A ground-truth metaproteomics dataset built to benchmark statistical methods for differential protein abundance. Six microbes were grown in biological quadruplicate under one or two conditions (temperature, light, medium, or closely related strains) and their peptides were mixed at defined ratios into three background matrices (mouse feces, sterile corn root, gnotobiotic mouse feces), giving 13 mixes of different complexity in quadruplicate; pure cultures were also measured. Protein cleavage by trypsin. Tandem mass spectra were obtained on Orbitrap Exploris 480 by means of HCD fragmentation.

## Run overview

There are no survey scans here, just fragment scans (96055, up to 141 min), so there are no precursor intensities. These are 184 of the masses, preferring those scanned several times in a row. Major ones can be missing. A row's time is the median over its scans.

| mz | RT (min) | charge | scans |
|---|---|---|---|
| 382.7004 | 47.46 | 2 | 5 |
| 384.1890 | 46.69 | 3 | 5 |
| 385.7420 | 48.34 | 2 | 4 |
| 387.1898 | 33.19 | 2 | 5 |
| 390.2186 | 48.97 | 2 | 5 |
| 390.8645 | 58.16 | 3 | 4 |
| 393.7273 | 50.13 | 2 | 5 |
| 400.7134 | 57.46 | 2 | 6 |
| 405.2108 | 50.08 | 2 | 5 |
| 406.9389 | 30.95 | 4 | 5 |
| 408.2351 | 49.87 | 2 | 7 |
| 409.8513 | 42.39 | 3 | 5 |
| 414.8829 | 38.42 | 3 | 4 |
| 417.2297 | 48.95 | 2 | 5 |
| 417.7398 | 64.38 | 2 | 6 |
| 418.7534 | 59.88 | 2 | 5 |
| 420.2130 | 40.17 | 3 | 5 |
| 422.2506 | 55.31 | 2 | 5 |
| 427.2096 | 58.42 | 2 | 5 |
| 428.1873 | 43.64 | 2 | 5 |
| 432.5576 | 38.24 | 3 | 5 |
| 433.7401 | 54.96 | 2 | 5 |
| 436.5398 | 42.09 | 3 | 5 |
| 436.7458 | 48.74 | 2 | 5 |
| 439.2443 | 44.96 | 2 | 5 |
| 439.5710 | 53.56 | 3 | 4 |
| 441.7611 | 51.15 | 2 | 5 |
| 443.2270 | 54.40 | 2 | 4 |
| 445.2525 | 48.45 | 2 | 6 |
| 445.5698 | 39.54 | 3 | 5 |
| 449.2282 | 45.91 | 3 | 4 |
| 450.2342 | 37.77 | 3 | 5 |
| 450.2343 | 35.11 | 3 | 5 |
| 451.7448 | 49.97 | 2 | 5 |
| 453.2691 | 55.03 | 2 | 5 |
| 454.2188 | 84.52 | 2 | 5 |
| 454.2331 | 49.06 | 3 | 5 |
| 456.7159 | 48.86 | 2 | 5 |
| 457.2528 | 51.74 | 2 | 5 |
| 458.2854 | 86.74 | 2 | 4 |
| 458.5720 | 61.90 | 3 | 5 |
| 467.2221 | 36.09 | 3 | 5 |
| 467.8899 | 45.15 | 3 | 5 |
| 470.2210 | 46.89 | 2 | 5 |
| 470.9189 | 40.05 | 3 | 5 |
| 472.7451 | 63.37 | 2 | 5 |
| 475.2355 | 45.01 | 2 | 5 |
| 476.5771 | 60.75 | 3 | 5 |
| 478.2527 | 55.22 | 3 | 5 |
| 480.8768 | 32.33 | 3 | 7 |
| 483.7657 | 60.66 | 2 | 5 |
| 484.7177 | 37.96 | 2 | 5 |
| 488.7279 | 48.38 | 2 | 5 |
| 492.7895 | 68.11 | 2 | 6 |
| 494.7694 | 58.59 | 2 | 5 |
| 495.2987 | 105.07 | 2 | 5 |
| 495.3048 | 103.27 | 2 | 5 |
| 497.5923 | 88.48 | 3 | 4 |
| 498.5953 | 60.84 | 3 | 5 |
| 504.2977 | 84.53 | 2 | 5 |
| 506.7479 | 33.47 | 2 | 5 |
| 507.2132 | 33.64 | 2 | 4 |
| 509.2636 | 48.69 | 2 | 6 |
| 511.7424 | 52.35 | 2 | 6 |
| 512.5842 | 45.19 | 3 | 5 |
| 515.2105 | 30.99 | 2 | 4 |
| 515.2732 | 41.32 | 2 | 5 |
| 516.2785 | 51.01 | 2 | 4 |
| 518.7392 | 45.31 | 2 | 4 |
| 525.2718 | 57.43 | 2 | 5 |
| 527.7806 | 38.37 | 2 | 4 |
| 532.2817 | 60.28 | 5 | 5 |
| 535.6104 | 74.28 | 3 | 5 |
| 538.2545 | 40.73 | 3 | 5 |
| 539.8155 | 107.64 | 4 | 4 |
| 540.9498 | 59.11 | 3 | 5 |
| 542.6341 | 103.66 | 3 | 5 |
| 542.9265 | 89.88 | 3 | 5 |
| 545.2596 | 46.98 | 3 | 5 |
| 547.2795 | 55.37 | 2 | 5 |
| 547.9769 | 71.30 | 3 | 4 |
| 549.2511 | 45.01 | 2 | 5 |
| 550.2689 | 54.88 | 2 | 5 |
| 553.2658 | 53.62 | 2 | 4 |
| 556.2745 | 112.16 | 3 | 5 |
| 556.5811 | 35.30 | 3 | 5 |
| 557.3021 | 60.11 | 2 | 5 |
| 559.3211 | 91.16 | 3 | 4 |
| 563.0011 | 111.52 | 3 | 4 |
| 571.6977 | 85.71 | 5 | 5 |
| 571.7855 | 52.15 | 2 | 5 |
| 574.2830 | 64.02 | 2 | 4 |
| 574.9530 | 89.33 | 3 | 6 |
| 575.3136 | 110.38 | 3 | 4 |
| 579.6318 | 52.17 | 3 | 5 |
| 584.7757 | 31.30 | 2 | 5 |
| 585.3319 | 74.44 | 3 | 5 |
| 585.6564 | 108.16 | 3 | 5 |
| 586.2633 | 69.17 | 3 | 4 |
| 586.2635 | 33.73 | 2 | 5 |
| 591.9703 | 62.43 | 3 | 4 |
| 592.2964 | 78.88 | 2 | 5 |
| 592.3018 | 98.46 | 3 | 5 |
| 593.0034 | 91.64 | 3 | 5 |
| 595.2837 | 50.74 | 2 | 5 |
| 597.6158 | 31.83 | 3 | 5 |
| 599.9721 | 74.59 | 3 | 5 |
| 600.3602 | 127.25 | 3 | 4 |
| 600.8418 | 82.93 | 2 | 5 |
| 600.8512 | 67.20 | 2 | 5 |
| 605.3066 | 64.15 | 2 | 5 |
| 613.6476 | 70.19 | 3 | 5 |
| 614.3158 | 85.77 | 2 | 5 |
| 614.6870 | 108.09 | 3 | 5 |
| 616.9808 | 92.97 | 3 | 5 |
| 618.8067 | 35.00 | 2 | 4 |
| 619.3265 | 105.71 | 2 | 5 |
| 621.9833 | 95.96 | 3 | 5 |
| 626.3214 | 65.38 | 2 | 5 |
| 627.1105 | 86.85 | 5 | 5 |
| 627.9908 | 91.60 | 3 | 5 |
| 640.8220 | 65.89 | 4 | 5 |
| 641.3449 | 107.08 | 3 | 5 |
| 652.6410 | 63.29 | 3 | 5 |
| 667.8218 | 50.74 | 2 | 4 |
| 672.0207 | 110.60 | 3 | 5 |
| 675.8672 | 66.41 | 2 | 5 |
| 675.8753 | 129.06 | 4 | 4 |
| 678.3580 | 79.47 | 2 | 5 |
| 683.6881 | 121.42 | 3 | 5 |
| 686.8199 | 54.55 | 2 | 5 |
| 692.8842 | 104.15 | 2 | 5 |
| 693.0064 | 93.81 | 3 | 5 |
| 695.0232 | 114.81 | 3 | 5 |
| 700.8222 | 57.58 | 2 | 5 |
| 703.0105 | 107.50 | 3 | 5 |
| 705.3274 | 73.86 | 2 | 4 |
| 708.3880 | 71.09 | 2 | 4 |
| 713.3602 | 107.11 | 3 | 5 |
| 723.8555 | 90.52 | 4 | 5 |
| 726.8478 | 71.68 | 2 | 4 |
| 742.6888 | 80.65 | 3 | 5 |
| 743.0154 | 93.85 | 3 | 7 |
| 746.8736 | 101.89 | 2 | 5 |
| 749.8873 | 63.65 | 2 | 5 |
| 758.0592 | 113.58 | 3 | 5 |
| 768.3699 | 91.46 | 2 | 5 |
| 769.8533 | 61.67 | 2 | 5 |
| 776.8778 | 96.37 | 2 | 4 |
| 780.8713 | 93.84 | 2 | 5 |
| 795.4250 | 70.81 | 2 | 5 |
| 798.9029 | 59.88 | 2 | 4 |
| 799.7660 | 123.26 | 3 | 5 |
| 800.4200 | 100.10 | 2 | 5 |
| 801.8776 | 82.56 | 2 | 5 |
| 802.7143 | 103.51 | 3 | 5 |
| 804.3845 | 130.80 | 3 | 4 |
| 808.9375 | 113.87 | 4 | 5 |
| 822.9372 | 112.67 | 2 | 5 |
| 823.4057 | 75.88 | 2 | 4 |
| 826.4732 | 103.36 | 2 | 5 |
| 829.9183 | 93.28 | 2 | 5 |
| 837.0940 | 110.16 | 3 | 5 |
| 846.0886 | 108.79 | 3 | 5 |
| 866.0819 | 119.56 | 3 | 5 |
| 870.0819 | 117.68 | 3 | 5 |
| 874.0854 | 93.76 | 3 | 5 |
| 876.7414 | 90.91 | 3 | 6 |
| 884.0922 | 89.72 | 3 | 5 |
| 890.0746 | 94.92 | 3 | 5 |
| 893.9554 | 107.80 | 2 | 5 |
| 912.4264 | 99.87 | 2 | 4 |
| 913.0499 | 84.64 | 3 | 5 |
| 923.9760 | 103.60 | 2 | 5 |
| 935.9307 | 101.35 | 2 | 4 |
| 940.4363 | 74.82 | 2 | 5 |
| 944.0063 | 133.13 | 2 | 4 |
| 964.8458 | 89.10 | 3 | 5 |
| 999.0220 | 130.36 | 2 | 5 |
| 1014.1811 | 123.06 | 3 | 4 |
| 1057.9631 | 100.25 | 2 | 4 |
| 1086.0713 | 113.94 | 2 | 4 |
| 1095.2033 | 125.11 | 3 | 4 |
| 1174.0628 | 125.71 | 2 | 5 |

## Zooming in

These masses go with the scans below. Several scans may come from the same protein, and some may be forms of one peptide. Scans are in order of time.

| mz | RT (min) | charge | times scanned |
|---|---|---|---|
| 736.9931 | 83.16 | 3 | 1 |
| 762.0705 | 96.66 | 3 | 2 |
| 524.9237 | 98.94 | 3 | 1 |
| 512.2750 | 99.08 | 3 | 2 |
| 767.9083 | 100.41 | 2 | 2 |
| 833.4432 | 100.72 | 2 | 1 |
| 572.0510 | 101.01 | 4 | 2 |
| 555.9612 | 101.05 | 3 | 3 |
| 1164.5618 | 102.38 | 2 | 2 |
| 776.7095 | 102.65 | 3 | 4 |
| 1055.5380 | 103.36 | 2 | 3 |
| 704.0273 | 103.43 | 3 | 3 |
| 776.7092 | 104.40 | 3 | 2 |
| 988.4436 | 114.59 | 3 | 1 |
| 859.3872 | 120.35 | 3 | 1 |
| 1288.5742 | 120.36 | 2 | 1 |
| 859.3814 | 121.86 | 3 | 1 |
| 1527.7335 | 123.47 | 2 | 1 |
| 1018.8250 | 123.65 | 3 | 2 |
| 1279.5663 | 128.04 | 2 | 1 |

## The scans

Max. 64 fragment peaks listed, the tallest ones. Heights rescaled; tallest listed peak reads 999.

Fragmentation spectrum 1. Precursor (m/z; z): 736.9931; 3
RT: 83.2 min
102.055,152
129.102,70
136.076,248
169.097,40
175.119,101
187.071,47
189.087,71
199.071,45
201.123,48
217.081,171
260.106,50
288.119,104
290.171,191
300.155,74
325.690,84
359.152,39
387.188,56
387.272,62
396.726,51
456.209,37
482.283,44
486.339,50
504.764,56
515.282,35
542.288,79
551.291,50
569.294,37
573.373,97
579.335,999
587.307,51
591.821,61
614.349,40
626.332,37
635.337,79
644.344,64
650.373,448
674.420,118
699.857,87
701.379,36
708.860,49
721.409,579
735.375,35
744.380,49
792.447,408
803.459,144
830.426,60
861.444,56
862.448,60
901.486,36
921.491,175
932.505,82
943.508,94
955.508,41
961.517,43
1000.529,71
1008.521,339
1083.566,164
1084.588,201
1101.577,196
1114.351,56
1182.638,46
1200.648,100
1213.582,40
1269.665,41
Marked peaks: 175.12 y1 | 387.27 y3 | 486.34 y4 | 573.37 y5 | 674.42 y6 | 803.46 y7 | 932.51 y8 | 217.08 b2 | 199.07 b2-H2O | 189.09 a2 | 102.06 E immonium | 136.08 Y immonium
Interpretation: SETSSNDNYDYEETSVVLR via the M+1 peak (low, 50%) / SETSSNDDYDYEETSVVLR (low, 40%)
The evidence is split between these peptides.
Probably co-isolated: ADLSSLKDLGTVSEAAAPAHVR (3+), giving 187.07 b2 | 300.16 b3 | 387.19 b4 | 482.28 y4 | 579.34 y5 | 587.31 b6 | 650.37 y6 | 721.41 y7 | 792.45 y8 | 830.43 b8 | 921.49 y9 | 943.51 b9 | 1000.53 b10 | 1008.52 y10 | 1101.58 b11 | 1200.65 b12

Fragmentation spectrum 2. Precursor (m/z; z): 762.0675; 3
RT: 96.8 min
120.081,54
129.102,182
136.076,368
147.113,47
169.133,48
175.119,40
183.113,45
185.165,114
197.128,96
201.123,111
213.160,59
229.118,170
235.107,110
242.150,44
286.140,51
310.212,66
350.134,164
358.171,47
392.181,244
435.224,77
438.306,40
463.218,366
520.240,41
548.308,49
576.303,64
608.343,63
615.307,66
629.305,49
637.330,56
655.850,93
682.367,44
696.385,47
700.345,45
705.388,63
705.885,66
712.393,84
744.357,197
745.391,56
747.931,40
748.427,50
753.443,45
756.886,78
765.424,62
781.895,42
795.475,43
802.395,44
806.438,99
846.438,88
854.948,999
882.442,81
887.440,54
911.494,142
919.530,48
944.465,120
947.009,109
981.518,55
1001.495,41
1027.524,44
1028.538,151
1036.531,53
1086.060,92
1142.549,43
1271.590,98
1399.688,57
Marked peaks: 147.11 y1 | 637.33 y5 | 765.42 y6 | 1027.52 y8 | 1142.55 y9 | 1271.59 y10 | 1399.69 y11 | 700.35 y11^2 | 756.89 y12^2 | 854.95 y14^2 | 911.49 y15^2 | 947.01 y16^2 | 1028.54 y17^2 | 1086.06 y18^2 | 229.12 b2 | 392.18 b3 | 463.22 b4 | 576.30 b5 | 129.10 y1-H2O | 846.44 y14-NH3^2 | 201.12 a2 | 435.22 a4 | 548.31 a5 | 169.13 PV-CO internal | 185.17 VL-CO internal | 197.13 PV internal | 213.16 VL internal | 235.11 YA internal | 310.21 IPV internal | 350.13 DYA internal | 438.31 PVLK internal | 520.24 KEDF internal | 120.08 F immonium | 136.08 Y immonium
Interpretation: LDYAIPVLKEDFDKTQNFK (very high, 99%)

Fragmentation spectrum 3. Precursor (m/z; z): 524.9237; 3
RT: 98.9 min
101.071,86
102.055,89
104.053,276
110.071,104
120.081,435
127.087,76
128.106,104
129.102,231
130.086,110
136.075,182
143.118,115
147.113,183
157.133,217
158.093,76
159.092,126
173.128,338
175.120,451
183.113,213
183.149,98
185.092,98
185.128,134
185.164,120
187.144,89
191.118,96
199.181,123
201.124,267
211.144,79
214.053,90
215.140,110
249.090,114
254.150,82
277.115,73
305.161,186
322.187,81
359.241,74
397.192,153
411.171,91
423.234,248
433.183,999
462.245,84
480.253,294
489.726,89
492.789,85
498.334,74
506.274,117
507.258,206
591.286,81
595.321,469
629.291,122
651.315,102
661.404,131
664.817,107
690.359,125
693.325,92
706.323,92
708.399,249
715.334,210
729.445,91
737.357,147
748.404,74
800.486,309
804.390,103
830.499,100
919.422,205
Marked peaks: 175.12 y1 | 322.19 y2 | 423.23 y3 | 595.32 y5 | 708.40 y6 | 651.32 y11^2 | 737.36 y13^2 | 201.12 b2 | 158.09 y1-NH3 | 305.16 y2-NH3 | 506.27 y4-H2O | 507.26 y4-NH3 | 183.11 b2-H2O | 254.15 b3-H2O | 173.13 a2 | 120.08 F immonium
Interpretation: VTAPITEDLATTFR and a calcium ion in place of two protons (+37.947 Da), position not fixed by the fragments (high, 90%)

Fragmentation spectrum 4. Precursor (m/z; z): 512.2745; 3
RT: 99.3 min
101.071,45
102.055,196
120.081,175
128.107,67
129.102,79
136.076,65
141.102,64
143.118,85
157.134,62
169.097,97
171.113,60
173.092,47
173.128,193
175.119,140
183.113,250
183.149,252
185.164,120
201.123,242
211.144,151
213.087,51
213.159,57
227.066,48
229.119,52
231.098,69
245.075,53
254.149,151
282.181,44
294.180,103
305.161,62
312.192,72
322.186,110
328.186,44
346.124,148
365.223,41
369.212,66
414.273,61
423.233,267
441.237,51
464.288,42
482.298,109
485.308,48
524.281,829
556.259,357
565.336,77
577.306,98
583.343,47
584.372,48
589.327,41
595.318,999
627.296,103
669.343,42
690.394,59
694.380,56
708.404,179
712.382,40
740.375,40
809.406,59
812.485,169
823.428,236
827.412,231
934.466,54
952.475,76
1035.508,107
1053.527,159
Compared with scan 3, this peptide measures about 37.95 Da lighter. Shared peaks include scan 3's b2, y1, y2, y3, y5 and y6.
Marked peaks: 175.12 y1 | 322.19 y2 | 423.23 y3 | 524.28 y4 | 595.32 y5 | 708.40 y6 | 823.43 y7 | 952.48 y8 | 1053.53 y9 | 201.12 b2 | 369.21 b4 | 482.30 b5 | 583.34 b6 | 712.38 b7 | 827.41 b8 | 305.16 y2-NH3 | 577.31 y5-H2O | 690.39 y6-H2O | 934.47 y8-H2O | 1035.51 y9-H2O | 183.11 b2-H2O | 254.15 b3-H2O | 464.29 b5-H2O | 565.34 b6-H2O | 694.38 b7-H2O | 809.41 b8-H2O | 173.13 a2 | 141.10 AP-CO internal | 169.10 AP internal | 173.09 TA internal | 183.15 PI-CO internal | 211.14 PI internal | 213.09 TE-H2O internal | 227.07 ED-H2O internal | 229.12 DL internal | 231.10 TE internal | 245.08 ED internal | 282.18 API internal | 294.18 PIT-H2O internal | 312.19 PIT internal | 346.12 TED internal | 441.24 PITE internal | 556.26 PITED internal | 669.34 PITEDL internal | 102.06 E immonium | 120.08 F immonium
Interpretation: VTAPITEDLATTFR (very high, 99%)

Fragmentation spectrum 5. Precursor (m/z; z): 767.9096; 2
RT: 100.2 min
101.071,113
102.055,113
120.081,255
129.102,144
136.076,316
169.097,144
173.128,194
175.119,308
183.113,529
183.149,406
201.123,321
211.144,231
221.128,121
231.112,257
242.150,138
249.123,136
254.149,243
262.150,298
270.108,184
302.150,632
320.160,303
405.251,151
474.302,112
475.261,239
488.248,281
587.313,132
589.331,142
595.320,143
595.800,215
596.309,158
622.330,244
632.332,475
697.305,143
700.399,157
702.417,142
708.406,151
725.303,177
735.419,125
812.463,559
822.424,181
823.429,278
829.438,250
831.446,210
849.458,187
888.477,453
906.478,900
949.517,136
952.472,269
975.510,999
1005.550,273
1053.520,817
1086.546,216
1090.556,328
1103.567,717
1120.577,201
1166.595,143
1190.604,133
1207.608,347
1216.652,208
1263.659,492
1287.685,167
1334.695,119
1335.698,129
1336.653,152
The same neutral mass as scan 4, at another charge. The peaks in common include scan 4's b2, y1, y5, y6, y7, y8 and y9.
Marked peaks: 175.12 y1 | 595.32 y5 | 708.41 y6 | 823.43 y7 | 952.47 y8 | 1053.52 y9 | 1166.60 y10 | 1263.66 y11 | 632.33 y11^2 | 1334.70 y12 | 201.12 b2 | 183.11 b2-H2O | 254.15 b3-H2O | 173.13 a2 | 102.06 E immonium | 120.08 F immonium | 1335.70 y12 M+1
Interpretation: VTAPITEDLATTFR (very high, 99%)
Probably co-isolated: FTALQSGEIDVLSR (2+), giving 249.12 b2 | 262.15 y2 | 320.16 b3 | 474.30 y4 | 589.33 y5 | 702.42 y6 | 888.48 y8 | 975.51 y9 | 1103.57 y10 | 1216.65 y11 | 1287.69 y12

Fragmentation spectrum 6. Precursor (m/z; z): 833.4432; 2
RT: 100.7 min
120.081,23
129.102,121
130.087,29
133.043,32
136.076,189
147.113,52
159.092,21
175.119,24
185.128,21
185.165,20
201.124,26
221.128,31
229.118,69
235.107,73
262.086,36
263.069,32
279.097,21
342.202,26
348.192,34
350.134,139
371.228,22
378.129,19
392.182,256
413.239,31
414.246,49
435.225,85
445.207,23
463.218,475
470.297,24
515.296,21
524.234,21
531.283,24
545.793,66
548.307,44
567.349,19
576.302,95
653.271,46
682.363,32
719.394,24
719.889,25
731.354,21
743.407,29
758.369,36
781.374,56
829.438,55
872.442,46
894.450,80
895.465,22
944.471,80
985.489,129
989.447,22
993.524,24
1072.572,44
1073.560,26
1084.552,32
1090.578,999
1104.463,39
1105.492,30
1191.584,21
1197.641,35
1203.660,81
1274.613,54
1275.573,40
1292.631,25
Compared with scan 2, the neutral mass is about 618.31 Da lighter. Shared peaks include that scan's b2, b3, b4, b5 and y1. Moved by the same mass, divided by the ion's charge: that scan's y9 to 524.23 (y4 here), y10 to 653.27 (y5 here), y11 to 781.37 (y6 here), y14^2 to 545.79 (y9^2 here).
Marked peaks: 147.11 y1 | 524.23 y4 | 653.27 y5 | 781.37 y6 | 894.45 y7 | 993.52 y8 | 1090.58 y9 | 545.79 y9^2 | 1203.66 y10 | 229.12 b2 | 392.18 b3 | 463.22 b4 | 576.30 b5 | 129.10 y1-H2O | 130.09 y1-NH3 | 1072.57 y9-H2O | 1073.56 y9-NH3 | 445.21 b4-H2O | 201.12 a2 | 435.23 a4 | 548.31 a5 | 185.13 AI internal | 235.11 YA internal | 279.10 DY internal | 348.19 YAI internal | 350.13 DYA internal | 371.23 LKE internal | 378.13 DFD internal | 470.30 VLKE internal | 567.35 PVLKE internal | 120.08 F immonium | 136.08 Y immonium
Interpretation: LDYAIPVLKEDFDK (very high, 99%)

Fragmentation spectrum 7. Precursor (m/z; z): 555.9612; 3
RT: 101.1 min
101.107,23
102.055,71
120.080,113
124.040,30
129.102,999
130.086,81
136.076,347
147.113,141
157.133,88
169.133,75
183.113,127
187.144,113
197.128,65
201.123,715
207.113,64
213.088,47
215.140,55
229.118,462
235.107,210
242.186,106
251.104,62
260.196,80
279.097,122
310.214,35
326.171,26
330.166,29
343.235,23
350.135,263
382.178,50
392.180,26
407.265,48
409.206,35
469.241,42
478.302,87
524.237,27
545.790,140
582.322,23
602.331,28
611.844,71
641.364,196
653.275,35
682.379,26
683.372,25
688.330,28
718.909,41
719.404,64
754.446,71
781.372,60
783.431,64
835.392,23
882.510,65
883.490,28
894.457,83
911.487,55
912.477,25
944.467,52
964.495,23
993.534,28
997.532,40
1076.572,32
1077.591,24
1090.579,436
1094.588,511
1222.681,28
The same neutral mass as scan 6, in a different charge state and at about the same time. Recurring here: that scan's y1, y4, y5, y6, y7, y8, y9 and y9^2.
Marked peaks: 147.11 y1 | 409.21 y3 | 524.24 y4 | 653.28 y5 | 781.37 y6 | 894.46 y7 | 993.53 y8 | 1090.58 y9 | 545.79 y9^2 | 602.33 y10^2 | 229.12 b2 | 392.18 b3 | 129.10 y1-H2O | 130.09 y1-NH3 | 382.18 y6-H2O^2 | 201.12 a2 | 310.21 IPV internal | 350.14 DYA internal | 682.38 PVLKED internal | 101.11 K immonium | 102.06 E immonium | 120.08 F immonium | 136.08 Y immonium
Interpretation: LDYAIPVLKEDFDK (very high, 99%)
Probably co-isolated: VETLKPDGAIYAFLK (3+), giving 260.20 y2 | 330.17 b3 | 407.27 y3 | 478.30 y4 | 641.36 y5 | 754.45 y6 | 882.51 y8 | 911.49 b9 | 997.53 y9 | 1094.59 y10 | 1222.68 y11

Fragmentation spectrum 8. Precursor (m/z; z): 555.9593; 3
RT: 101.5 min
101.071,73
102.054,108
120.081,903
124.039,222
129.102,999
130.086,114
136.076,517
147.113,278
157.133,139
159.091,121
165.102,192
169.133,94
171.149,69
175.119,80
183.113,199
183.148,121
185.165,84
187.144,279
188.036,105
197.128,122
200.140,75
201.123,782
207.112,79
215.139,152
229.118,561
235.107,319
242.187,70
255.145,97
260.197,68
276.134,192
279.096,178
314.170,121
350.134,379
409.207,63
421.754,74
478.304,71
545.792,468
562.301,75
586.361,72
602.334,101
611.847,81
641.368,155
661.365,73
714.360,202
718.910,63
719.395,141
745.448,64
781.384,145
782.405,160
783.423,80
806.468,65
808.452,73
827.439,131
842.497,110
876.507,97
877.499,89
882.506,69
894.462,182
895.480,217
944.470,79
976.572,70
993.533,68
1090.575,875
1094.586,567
Same precursor as scan 7 and at about the same time. Shared peaks include scan 7's b2, y1, y3, y7, y8, y9, y9^2 and y10^2.
Marked peaks: 147.11 y1 | 409.21 y3 | 894.46 y7 | 993.53 y8 | 1090.58 y9 | 545.79 y9^2 | 602.33 y10^2 | 719.40 y12^2 | 229.12 b2 | 129.10 y1-H2O | 130.09 y1-NH3 | 201.12 a2 | 169.13 PV-CO internal | 197.13 PV internal | 207.11 YA-CO internal | 235.11 YA internal | 242.19 LK internal | 279.10 DY internal | 350.13 DYA internal | 102.05 E immonium | 120.08 F immonium | 136.08 Y immonium
Interpretation: LDYAIPVLKEDFDK (high, 90%)
Probably co-isolated: VETLKPDGAIYAFLK (3+), giving 260.20 y2 | 478.30 y4 | 641.37 y5 | 783.42 b7 | 882.51 y8 | 1094.59 y10

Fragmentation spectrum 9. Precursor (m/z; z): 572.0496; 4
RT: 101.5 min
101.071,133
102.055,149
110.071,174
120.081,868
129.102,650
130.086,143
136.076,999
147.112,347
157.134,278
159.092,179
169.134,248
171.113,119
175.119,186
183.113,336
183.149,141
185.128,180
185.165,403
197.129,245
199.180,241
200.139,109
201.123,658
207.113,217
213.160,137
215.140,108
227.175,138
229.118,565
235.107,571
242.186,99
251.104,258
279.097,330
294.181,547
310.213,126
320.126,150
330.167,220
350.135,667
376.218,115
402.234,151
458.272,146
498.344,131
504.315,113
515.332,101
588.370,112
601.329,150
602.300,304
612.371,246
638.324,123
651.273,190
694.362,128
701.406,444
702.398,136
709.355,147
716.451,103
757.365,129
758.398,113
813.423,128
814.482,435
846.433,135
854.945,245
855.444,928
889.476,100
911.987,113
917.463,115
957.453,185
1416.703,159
Against scan 2, the neutral mass is about 0.99 Da heavier. The peaks in common include that scan's b2 and y1. Shifted by that mass, divided by the ion's charge: scan 2's y5 to 638.32, y14^2 to 855.44, y15^2 to 911.99.
Marked peaks: 147.11 y1 | 294.18 y2 | 638.32 y5 | 855.44 y14^2 | 911.99 y15^2 | 229.12 b2 | 129.10 y1-H2O | 130.09 y1-NH3 | 846.43 y14-H2O^2 | 694.36 b12-NH3^2 | 201.12 a2 | 310.21 IPV internal | 350.14 DYA internal | 101.07 Q immonium | 102.06 E immonium | 120.08 F immonium | 136.08 Y immonium
Interpretation: LDYAIPVLKEDFDKTQN[+0.9840]FK (moderate, 80%) / something else (very low, 20%)

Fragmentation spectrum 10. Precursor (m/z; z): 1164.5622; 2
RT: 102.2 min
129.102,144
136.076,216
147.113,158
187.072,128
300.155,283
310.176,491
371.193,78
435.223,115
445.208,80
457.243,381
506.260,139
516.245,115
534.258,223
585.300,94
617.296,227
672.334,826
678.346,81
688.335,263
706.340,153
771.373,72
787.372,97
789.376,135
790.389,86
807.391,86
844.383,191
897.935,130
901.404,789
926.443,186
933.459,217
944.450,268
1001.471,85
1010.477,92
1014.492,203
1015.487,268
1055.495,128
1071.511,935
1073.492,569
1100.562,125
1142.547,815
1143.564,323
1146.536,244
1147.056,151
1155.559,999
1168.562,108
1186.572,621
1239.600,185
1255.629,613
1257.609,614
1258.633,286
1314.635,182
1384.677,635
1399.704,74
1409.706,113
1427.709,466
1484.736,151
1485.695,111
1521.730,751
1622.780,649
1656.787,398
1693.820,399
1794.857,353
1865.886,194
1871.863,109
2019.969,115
Marked peaks: 147.11 y1 | 310.18 y2 | 457.24 y3 | 585.30 y4 | 672.33 y5 | 787.37 y6 | 844.38 y7 | 901.40 y8 | 1014.49 y9 | 1071.51 y10 | 1142.55 y11 | 1255.63 y12 | 1384.68 y13 | 1521.73 y14 | 1622.78 y15 | 1693.82 y16 | 1794.86 y17 | 897.94 y17^2 | 1865.89 y18 | 933.46 y18^2 | 187.07 b2 | 300.16 b3 | 534.26 b5 | 706.34 b7 | 807.39 b8 | 944.45 b9 | 1073.49 b10 | 1186.57 b11 | 1257.61 b12 | 1314.64 b13 | 1427.71 b14 | 1484.74 b15 | 771.37 b16^2 | 1656.79 b17 | 1871.86 b19 | 129.10 y1-H2O | 445.21 b4-H2O | 516.25 b5-H2O | 617.30 b6-H2O | 688.34 b7-H2O | 789.38 b8-H2O | 926.44 b9-H2O | 1168.56 b11-H2O | 1239.60 b12-H2O | 1409.71 b14-H2O | 1001.47 b20-NH3^2 | 506.26 a5 | 678.35 a7 | 1155.56 p-H2O^2 | 371.19 ELAG internal | 136.08 Y immonium
Interpretation: EGIYATATHELAGLGGDSQFYK (low, 50%) / EGIYATATHEIAGLGGDSQFYK (low, 50%)
The sequence fits with Ile and with Leu.

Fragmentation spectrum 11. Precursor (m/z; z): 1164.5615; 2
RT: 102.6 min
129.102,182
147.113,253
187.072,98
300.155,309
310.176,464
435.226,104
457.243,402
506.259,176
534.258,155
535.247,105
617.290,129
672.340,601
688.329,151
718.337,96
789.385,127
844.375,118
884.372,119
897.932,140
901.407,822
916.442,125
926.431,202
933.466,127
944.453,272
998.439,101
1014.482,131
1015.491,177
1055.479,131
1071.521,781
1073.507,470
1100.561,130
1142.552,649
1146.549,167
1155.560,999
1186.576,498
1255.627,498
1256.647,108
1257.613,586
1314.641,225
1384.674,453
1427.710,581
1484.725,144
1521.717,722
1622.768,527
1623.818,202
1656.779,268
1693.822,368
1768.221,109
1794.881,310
Marked peaks: 147.11 y1 | 310.18 y2 | 457.24 y3 | 672.34 y5 | 844.38 y7 | 901.41 y8 | 1014.48 y9 | 1071.52 y10 | 1142.55 y11 | 1255.63 y12 | 1384.67 y13 | 1521.72 y14 | 1622.77 y15 | 1693.82 y16 | 1794.88 y17 | 897.93 y17^2 | 933.47 y18^2 | 187.07 b2 | 300.16 b3 | 534.26 b5 | 944.45 b9 | 1073.51 b10 | 1186.58 b11 | 1257.61 b12 | 1314.64 b13 | 1427.71 b14 | 1484.73 b15 | 1656.78 b17 | 129.10 y1-H2O | 884.37 y8-NH3 | 617.29 b6-H2O | 688.33 b7-H2O | 789.39 b8-H2O | 926.43 b9-H2O | 1055.48 b10-H2O | 506.26 a5 | 1155.56 p-H2O^2
Interpretation: EGIYATATHELAGLGGDSQFYK (low, 50%) / EGIYATATHEIAGLGGDSQFYK (low, 50%)
The sequence fits with Ile and with Leu.

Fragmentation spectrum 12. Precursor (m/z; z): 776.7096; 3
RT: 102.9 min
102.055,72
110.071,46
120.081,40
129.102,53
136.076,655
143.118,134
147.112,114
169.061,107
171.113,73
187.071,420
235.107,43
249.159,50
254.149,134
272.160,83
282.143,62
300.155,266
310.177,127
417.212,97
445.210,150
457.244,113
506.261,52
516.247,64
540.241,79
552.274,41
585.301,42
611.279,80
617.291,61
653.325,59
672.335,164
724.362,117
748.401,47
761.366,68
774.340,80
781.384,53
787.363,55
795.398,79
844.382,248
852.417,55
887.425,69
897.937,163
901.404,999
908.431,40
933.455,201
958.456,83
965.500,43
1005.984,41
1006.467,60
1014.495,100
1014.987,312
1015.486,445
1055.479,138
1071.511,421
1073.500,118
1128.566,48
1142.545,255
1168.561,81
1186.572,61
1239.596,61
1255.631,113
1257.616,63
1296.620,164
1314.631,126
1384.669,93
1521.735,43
Marked peaks: 147.11 y1 | 310.18 y2 | 457.24 y3 | 585.30 y4 | 672.34 y5 | 787.36 y6 | 844.38 y7 | 901.40 y8 | 1014.50 y9 | 1071.51 y10 | 1142.55 y11 | 1255.63 y12 | 1384.67 y13 | 1521.74 y14 | 761.37 y14^2 | 897.94 y17^2 | 933.46 y18^2 | 1014.99 y19^2 | 187.07 b2 | 300.16 b3 | 1186.57 b11 | 1257.62 b12 | 1314.63 b13 | 129.10 y1-H2O | 1005.98 y19-H2O^2 | 1006.47 y19-NH3^2 | 169.06 b2-H2O | 282.14 b3-H2O | 445.21 b4-H2O | 516.25 b5-H2O | 617.29 b6-H2O | 1055.48 b10-H2O | 1168.56 b11-H2O | 1239.60 b12-H2O | 1296.62 b13-H2O | 102.06 a1 | 272.16 a3 | 143.12 GI-CO internal | 171.11 GI internal | 235.11 YA internal | 110.07 H immonium | 120.08 F immonium | 136.08 Y immonium | 1015.49 y19^2 M+1
Interpretation: EGIYATATHELAGLGGDSQFYK (low, 50%) / EGIYATATHEIAGLGGDSQFYK (low, 50%)
The sequence fits with Ile and with Leu.

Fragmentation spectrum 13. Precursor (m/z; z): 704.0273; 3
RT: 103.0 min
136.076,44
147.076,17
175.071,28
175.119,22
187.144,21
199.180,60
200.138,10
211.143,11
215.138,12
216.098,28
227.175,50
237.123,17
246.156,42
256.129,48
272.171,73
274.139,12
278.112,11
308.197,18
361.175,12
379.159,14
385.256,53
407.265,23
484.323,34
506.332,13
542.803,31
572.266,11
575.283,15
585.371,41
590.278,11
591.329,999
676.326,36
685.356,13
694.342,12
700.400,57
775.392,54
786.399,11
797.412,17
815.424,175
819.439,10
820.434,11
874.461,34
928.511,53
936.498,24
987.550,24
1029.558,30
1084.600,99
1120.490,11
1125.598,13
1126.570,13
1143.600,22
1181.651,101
Marked peaks: 175.12 y1 | 272.17 y2 | 385.26 y3 | 484.32 y4 | 585.37 y5 | 700.40 y6 | 815.42 y7 | 928.51 y8 | 1029.56 y9 | 1143.60 y10 | 175.07 b2 | 274.14 b3 | 361.18 b4 | 590.28 b6 | 797.41 y7-H2O | 1125.60 y10-H2O | 1126.57 y10-NH3 | 256.13 b3-H2O | 572.27 b6-H2O | 685.36 b7-H2O | 786.40 b8-H2O | 147.08 a2 | 379.16 TYN internal | 136.08 Y immonium
Interpretation: SSVSQTLTYNTLDDTVLPR (very high, 99%)
Probably co-isolated: LLPPLVVTAEEAR (2+), giving 227.18 b2 | 246.16 y2 | 676.33 y6 | 775.39 y7 | 874.46 y8 | 987.55 y9 | 1084.60 y10 | 1181.65 y11

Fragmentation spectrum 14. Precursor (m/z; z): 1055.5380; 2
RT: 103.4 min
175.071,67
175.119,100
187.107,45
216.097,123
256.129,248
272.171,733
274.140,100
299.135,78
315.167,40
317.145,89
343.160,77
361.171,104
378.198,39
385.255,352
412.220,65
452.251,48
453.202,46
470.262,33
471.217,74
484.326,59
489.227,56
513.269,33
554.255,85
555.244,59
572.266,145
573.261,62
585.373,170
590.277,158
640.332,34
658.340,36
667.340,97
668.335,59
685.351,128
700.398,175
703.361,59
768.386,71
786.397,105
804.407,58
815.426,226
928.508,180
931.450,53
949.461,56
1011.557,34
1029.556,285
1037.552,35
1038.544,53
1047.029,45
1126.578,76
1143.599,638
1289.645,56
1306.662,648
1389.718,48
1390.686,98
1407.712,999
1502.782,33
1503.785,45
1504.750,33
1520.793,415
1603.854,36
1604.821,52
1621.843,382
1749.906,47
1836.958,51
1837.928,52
Same neutral mass as scan 13, at another charge and at about the same time. Recurring here: scan 13's y3, y4, y5, y6, y7, y8, y9 and y10.
Marked peaks: 175.12 y1 | 272.17 y2 | 385.26 y3 | 484.33 y4 | 585.37 y5 | 700.40 y6 | 815.43 y7 | 928.51 y8 | 1029.56 y9 | 1143.60 y10 | 1306.66 y11 | 1407.71 y12 | 1520.79 y13 | 1621.84 y14 | 1749.91 y15 | 175.07 b2 | 274.14 b3 | 361.17 b4 | 489.23 b5 | 590.28 b6 | 703.36 b7 | 804.41 b8 | 1126.58 y10-NH3 | 1289.65 y11-NH3 | 1390.69 y12-NH3 | 1502.78 y13-H2O | 1604.82 y14-NH3 | 256.13 b3-H2O | 343.16 b4-H2O | 471.22 b5-H2O | 572.27 b6-H2O | 685.35 b7-H2O | 786.40 b8-H2O | 949.46 b9-H2O | 1047.03 p-NH3^2 | 187.11 SV internal | 216.10 SQ internal | 299.14 SQT-H2O internal | 315.17 VSQ internal | 317.15 SQT internal | 1503.79 y13-H2O M+1
Interpretation: SSVSQTLTYNTLDDTVLPR (very high, 99%)

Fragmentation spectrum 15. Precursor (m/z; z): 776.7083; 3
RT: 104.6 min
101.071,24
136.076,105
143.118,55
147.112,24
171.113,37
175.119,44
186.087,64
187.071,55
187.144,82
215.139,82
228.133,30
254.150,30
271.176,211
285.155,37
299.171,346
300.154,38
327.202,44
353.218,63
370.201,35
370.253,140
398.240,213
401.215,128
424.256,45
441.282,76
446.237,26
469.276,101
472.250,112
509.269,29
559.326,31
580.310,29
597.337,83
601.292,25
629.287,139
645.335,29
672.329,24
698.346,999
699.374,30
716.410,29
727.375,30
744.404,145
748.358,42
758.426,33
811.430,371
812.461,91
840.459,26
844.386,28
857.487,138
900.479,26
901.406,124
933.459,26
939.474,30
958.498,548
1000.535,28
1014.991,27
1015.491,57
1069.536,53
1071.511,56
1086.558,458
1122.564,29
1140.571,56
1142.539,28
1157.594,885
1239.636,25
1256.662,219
Marked peaks: 147.11 y1 | 672.33 y5 | 844.39 y7 | 901.41 y8 | 1071.51 y10 | 1142.54 y11 | 933.46 y18^2 | 1014.99 y19^2 | 187.07 b2 | 300.15 b3 | 101.07 Q immonium | 136.08 Y immonium | 1015.49 y19^2 M+1
Interpretation: EGIYATATHELAGLGGDSQFYK (low, 45%) / EGIYATATHEIAGLGGDSQFYK (low, 45%)
The sequence fits with Ile and with Leu.

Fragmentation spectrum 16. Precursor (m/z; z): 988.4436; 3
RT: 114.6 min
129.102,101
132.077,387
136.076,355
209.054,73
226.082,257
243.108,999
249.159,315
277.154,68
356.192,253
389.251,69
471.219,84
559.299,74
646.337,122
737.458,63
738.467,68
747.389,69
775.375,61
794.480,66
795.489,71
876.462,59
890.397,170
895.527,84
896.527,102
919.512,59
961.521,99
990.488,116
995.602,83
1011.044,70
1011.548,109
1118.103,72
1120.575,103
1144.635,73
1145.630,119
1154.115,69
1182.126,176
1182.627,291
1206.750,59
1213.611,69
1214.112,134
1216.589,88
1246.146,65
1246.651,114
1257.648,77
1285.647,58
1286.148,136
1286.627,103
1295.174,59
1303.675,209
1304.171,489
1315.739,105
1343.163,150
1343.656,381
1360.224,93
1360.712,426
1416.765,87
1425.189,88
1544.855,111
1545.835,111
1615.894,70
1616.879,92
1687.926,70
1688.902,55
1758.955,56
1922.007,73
Marked peaks: 559.30 y4 | 646.34 y5 | 775.38 y6 | 890.40 y7 | 1216.59 y10 | 136.08 Y immonium
Interpretation: QMKYDGDTSDLSATYANLVDESPWTR (low, 60%) / something else (low, 40%)
Probably co-isolated: NQIDQGADVVYAAAGATGLGVLQTAADNKK (3+), giving 243.11 b2 | 356.19 b3 | 389.25 y3 | 471.22 b4 | 1144.64 y11

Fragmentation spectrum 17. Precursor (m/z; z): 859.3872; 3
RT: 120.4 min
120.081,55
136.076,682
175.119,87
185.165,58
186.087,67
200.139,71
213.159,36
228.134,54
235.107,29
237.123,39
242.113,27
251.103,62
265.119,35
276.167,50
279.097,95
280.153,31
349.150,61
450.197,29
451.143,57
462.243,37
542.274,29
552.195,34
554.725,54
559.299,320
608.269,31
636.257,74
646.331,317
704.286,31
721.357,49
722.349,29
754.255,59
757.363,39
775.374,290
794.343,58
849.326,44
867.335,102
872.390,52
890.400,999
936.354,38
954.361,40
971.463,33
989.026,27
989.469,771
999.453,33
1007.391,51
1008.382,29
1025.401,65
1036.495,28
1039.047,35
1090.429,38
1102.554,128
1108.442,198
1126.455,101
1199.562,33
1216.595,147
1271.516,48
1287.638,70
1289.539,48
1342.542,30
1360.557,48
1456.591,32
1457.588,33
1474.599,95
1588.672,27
Marked peaks: 175.12 y1 | 276.17 y2 | 462.24 y3 | 559.30 y4 | 280.15 y4^2 | 646.33 y5 | 775.37 y6 | 890.40 y7 | 989.47 y8 | 1102.55 y9 | 1216.60 y10 | 1287.64 y11 | 279.10 b2 | 451.14 b4 | 552.20 b5 | 754.26 b7 | 867.34 b8 | 954.36 b9 | 1025.40 b10 | 1126.46 b11 | 1360.56 b13 | 1474.60 b14 | 542.27 y4-NH3 | 757.36 y6-H2O | 872.39 y7-H2O | 971.46 y8-H2O | 1199.56 y10-NH3 | 849.33 b8-H2O | 936.35 b9-H2O | 1007.39 b10-H2O | 1108.44 b11-H2O | 1271.52 b12-H2O | 1342.54 b13-H2O | 1456.59 b14-H2O | 251.10 a2 | 185.17 LV-CO internal | 186.09 AN internal | 200.14 NL-CO internal | 213.16 LV internal | 228.13 NL internal | 235.11 YA internal | 237.12 TY-CO internal | 265.12 TY internal | 349.15 YAN internal | 450.20 TYAN internal | 136.08 Y immonium | 1457.59 b14-H2O M+1
Interpretation: YDGDTSDLSATYANLVDESPWTR (very high, 99%)

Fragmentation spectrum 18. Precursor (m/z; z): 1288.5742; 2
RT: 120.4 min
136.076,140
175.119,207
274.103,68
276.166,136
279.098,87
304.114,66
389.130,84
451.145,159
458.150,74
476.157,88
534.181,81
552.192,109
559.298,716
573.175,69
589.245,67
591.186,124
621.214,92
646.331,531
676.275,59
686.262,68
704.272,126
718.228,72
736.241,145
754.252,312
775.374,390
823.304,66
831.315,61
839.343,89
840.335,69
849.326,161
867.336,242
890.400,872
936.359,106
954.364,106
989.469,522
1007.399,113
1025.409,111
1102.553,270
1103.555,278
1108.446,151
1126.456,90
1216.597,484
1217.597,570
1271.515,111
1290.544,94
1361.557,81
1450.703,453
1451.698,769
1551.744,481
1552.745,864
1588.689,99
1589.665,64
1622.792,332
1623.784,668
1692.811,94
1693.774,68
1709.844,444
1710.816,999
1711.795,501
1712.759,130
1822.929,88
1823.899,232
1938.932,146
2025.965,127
The same neutral mass as scan 17, at another charge and at about the same time. Shared peaks include scan 17's y2, y4, y5, y6, y7, y8, y9 and y10.
Marked peaks: 175.12 y1 | 276.17 y2 | 559.30 y4 | 646.33 y5 | 775.37 y6 | 890.40 y7 | 989.47 y8 | 1102.55 y9 | 1216.60 y10 | 1450.70 y12 | 1551.74 y13 | 1622.79 y14 | 279.10 b2 | 451.15 b4 | 552.19 b5 | 754.25 b7 | 867.34 b8 | 954.36 b9 | 1025.41 b10 | 1126.46 b11 | 534.18 b5-H2O | 621.21 b6-H2O | 736.24 b7-H2O | 849.33 b8-H2O | 936.36 b9-H2O | 1007.40 b10-H2O | 1108.45 b11-H2O | 1271.52 b12-H2O | 839.34 a8 | 274.10 GDT internal | 304.11 DTS internal | 389.13 DGDT internal | 136.08 Y immonium | 1103.56 y9 M+1 | 1217.60 y10 M+1 | 1451.70 y12 M+1 | 1552.75 y13 M+1
Interpretation: YDGDTSDLSATYANLVDESPWTR (very high, 99%)

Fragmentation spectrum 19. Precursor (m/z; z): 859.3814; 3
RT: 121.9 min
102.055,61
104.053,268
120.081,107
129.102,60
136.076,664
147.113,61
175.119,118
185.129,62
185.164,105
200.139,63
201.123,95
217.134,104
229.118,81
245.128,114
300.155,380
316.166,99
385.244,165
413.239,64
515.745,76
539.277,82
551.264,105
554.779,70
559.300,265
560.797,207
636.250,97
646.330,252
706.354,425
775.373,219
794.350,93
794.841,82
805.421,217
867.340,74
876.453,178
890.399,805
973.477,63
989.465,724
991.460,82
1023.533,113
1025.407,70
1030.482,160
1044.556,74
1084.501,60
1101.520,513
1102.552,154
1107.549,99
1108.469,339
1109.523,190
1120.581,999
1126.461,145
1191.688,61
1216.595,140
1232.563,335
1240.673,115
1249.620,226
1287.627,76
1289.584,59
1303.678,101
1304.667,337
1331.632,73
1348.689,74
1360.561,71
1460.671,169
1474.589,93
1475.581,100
The same neutral mass as scan 18, in a different charge state. Recurring here: scan 18's y1, y4, y5, y6, y7, y8, y9 and y10.
Marked peaks: 175.12 y1 | 559.30 y4 | 646.33 y5 | 775.37 y6 | 890.40 y7 | 989.47 y8 | 1102.55 y9 | 1216.60 y10 | 1287.63 y11 | 867.34 b8 | 1025.41 b10 | 1126.46 b11 | 1360.56 b13 | 1474.59 b14 | 102.06 E immonium | 136.08 Y immonium | 1475.58 b14 M+1
Interpretation: YDGDTSDLSATYANLVDESPWTR (very high, 99%)
Probably co-isolated: LADIPVPIDM[+15.9949]VDVFR (2+), giving 185.13 b2 | 300.16 b3 | 413.24 b4 | 1107.55 y9 | 1303.68 y11

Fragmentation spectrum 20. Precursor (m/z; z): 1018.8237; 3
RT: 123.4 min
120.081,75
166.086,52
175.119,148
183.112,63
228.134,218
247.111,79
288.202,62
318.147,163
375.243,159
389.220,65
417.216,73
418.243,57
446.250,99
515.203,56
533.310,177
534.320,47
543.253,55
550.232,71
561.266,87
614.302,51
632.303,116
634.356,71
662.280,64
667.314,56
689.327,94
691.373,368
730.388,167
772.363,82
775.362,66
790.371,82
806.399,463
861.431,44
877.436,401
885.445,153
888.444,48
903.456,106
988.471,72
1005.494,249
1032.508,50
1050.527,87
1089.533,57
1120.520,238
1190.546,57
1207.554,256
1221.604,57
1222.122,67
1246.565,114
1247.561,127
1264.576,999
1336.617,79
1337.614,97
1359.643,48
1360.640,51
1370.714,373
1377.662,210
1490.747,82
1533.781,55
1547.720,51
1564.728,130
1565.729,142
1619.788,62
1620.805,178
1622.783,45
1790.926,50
Marked peaks: 175.12 y1 | 288.20 y2 | 533.31 y5 | 634.36 y6 | 691.37 y7 | 806.40 y8 | 877.44 y9 | 1005.49 y10 | 1120.52 y11 | 1207.55 y12 | 1264.58 y13 | 1377.66 y14 | 1490.75 y15 | 1619.79 y16 | 228.13 b3 | 561.27 b6 | 632.30 b7 | 689.33 b8 | 790.37 b9 | 903.46 b10 | 1050.53 b11 | 1336.62 b14 | 1564.73 b16 | 988.47 y10-NH3 | 1246.57 y13-H2O | 1247.56 y13-NH3 | 1359.64 y14-H2O | 1360.64 y14-NH3 | 543.25 b6-H2O | 772.36 b9-H2O | 885.45 b10-H2O | 1032.51 b11-H2O | 1089.53 b12-H2O | 389.22 AVFA internal | 120.08 F immonium | 1337.61 b14 M+1 | 1565.73 b16 M+1
Interpretation: GAVFADAGTLFGNDVELLGSDQADGTSASLR (very high, 99%)
Probably co-isolated: VM[+15.9949]AVSYPALDLMPFRPVD (2+), giving 247.11 b2 | 318.15 b3 | 417.22 b4 | 667.31 b6 | 730.39 y6 | 861.43 y7 | 1370.71 y12 | 1533.78 y13 | 1620.81 y14 | 1790.93 y16

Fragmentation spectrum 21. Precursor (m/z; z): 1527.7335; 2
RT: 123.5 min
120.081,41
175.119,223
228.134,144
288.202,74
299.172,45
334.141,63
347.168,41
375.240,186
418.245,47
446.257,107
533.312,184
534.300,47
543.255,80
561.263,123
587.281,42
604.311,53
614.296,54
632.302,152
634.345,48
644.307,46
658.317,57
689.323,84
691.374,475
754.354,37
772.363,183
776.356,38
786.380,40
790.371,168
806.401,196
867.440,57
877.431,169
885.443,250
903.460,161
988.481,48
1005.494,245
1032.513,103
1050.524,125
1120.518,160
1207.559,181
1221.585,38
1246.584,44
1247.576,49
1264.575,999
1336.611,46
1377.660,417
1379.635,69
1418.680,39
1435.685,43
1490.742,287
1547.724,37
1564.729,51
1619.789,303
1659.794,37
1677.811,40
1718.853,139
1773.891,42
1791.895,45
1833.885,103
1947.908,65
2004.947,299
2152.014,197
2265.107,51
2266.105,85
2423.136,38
The same neutral mass as scan 20, at another charge and at about the same time. The peaks in common include that scan's y9, y10, y11, y12, y13, y14, y15 and y16.
Marked peaks: 175.12 y1 | 288.20 y2 | 375.24 y3 | 634.35 y6 | 691.37 y7 | 806.40 y8 | 877.43 y9 | 1005.49 y10 | 1120.52 y11 | 1207.56 y12 | 1264.58 y13 | 1377.66 y14 | 1490.74 y15 | 1619.79 y16 | 1718.85 y17 | 1833.89 y18 | 1947.91 y19 | 2004.95 y20 | 2152.01 y21 | 2265.11 y22 | 2423.14 y24 | 228.13 b3 | 561.26 b6 | 632.30 b7 | 689.32 b8 | 790.37 b9 | 903.46 b10 | 1050.52 b11 | 1221.59 b13 | 1336.61 b14 | 1435.69 b15 | 1564.73 b16 | 1677.81 b17 | 988.48 y10-NH3 | 543.26 b6-H2O | 614.30 b7-H2O | 772.36 b9-H2O | 885.44 b10-H2O | 1032.51 b11-H2O | 1659.79 b17-H2O | 604.31 a7 | 334.14 FAD internal | 120.08 F immonium | 2266.11 y22 M+1
Interpretation: GAVFADAGTLFGNDVELLGSDQADGTSASLR (very high, 98%)

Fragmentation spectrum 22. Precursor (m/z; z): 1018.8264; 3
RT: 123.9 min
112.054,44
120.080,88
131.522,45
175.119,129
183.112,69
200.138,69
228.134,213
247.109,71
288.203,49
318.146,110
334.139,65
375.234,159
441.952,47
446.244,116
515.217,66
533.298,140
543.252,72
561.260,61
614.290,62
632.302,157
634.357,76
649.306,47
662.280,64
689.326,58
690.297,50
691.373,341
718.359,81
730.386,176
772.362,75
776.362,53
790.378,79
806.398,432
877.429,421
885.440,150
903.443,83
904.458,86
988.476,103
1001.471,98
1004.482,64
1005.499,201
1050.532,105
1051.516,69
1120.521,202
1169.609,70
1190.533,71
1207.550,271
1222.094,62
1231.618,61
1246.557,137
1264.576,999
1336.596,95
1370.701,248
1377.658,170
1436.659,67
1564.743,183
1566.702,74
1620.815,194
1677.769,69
Same neutral mass as scan 21, in a different charge state and at about the same time. Shared peaks include that scan's y7, y8, y9, y10, y11, y12, y13 and y14.
Marked peaks: 175.12 y1 | 288.20 y2 | 375.23 y3 | 533.30 y5 | 634.36 y6 | 691.37 y7 | 806.40 y8 | 877.43 y9 | 1005.50 y10 | 1120.52 y11 | 1207.55 y12 | 1264.58 y13 | 1377.66 y14 | 228.13 b3 | 446.24 b5 | 561.26 b6 | 632.30 b7 | 689.33 b8 | 790.38 b9 | 903.44 b10 | 1050.53 b11 | 1336.60 b14 | 1564.74 b16 | 988.48 y10-NH3 | 1190.53 y12-NH3 | 1246.56 y13-H2O | 543.25 b6-H2O | 614.29 b7-H2O | 772.36 b9-H2O | 885.44 b10-H2O | 200.14 a3 | 334.14 FAD internal | 120.08 F immonium
Interpretation: GAVFADAGTLFGNDVELLGSDQADGTSASLR (very high, 99%)

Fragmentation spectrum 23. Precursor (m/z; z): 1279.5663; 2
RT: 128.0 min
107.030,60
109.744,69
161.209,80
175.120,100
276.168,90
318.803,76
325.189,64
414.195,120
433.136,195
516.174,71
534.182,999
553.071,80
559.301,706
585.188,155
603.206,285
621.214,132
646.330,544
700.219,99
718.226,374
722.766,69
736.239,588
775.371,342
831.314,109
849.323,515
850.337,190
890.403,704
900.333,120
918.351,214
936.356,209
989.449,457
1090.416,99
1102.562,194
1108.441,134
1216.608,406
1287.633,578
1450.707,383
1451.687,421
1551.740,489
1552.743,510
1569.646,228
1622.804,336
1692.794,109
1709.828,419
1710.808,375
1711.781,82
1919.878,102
Marked peaks: 175.12 y1 | 276.17 y2 | 559.30 y4 | 646.33 y5 | 775.37 y6 | 890.40 y7 | 989.45 y8 | 1102.56 y9 | 1216.61 y10 | 1287.63 y11 | 1450.71 y12 | 1551.74 y13 | 1622.80 y14 | 1709.83 y15 | 433.14 b4 | 534.18 b5 | 621.21 b6 | 736.24 b7 | 849.32 b8 | 936.36 b9 | 1108.44 b11 | 1569.65 b15 | 1692.79 y15-NH3 | 1919.88 y17-H2O | 516.17 b5-H2O | 603.21 b6-H2O | 718.23 b7-H2O | 831.31 b8-H2O | 918.35 b9-H2O | 1090.42 b11-H2O | 1552.74 y13 M+1
Interpretation: YD[-18.0106]GDTSDLSATYANLVDESPWTR (low, 40%) / YDGD[-18.0106]TSDLSATYANLVDESPWTR (low, 40%) / YDGDT[-18.0106]SDLSATYANLVDESPWTR (very low, 5%) / something else (very low, 15%)
Too few site-determining ions to place the modification firmly.

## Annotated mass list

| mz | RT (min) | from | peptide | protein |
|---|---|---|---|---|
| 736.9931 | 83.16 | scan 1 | SETSSNDNYDYEETSVVLR via the M+1 peak (uncertain) | - |
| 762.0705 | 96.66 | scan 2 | LDYAIPVLKEDFDKTQNFK | bamA |
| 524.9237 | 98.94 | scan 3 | VTAPITEDLATTFR + a calcium ion in place of two protons (+37.947 Da) (site open) | bamA |
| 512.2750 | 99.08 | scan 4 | VTAPITEDLATTFR | bamA |
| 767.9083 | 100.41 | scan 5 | VTAPITEDLATTFR | bamA |
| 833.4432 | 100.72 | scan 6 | LDYAIPVLKEDFDK | bamA |
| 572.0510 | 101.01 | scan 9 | LDYAIPVLKEDFDKTQN[+0.9840]FK (uncertain) | bamA, if the peptide is right |
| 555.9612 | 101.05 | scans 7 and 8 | LDYAIPVLKEDFDK | bamA |
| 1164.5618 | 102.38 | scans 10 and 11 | EGIYATATHELAGLGGDSQFYK (I or L uncertain) | bamA |
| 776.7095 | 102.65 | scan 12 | EGIYATATHELAGLGGDSQFYK (I or L uncertain) | bamA |
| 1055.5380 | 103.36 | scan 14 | SSVSQTLTYNTLDDTVLPR | bamA |
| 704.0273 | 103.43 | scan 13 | SSVSQTLTYNTLDDTVLPR | bamA |
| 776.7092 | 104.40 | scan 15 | EGIYATATHELAGLGGDSQFYK (I or L uncertain) | bamA |
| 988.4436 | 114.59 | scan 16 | QMKYDGDTSDLSATYANLVDESPWTR (uncertain) | bamA, if the peptide is right |
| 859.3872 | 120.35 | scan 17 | YDGDTSDLSATYANLVDESPWTR | bamA |
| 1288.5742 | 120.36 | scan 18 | YDGDTSDLSATYANLVDESPWTR | bamA |
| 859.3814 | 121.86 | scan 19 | YDGDTSDLSATYANLVDESPWTR | bamA |
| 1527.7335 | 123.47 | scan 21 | GAVFADAGTLFGNDVELLGSDQADGTSASLR | bamA |
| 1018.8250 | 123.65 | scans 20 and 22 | GAVFADAGTLFGNDVELLGSDQADGTSASLR | bamA |
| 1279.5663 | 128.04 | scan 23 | YD[-18.0106]GDTSDLSATYANLVDESPWTR (site uncertain) | bamA |

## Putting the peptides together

- Scans 2, 3, 4, 5, 6, 7, 8, 10, 11, 12, 13, 14, 15, 17, 18, 19, 20, 21, 22 and 23: 7 peptides of Outer membrane protein assembly factor BamA (bamA, Q1MH47, Rhizobium johnstonii). These scans cover residues 528-541, 549-612, 707-737 and 755-773 of its 780 residues. Scans 9 and 16 may belong here too.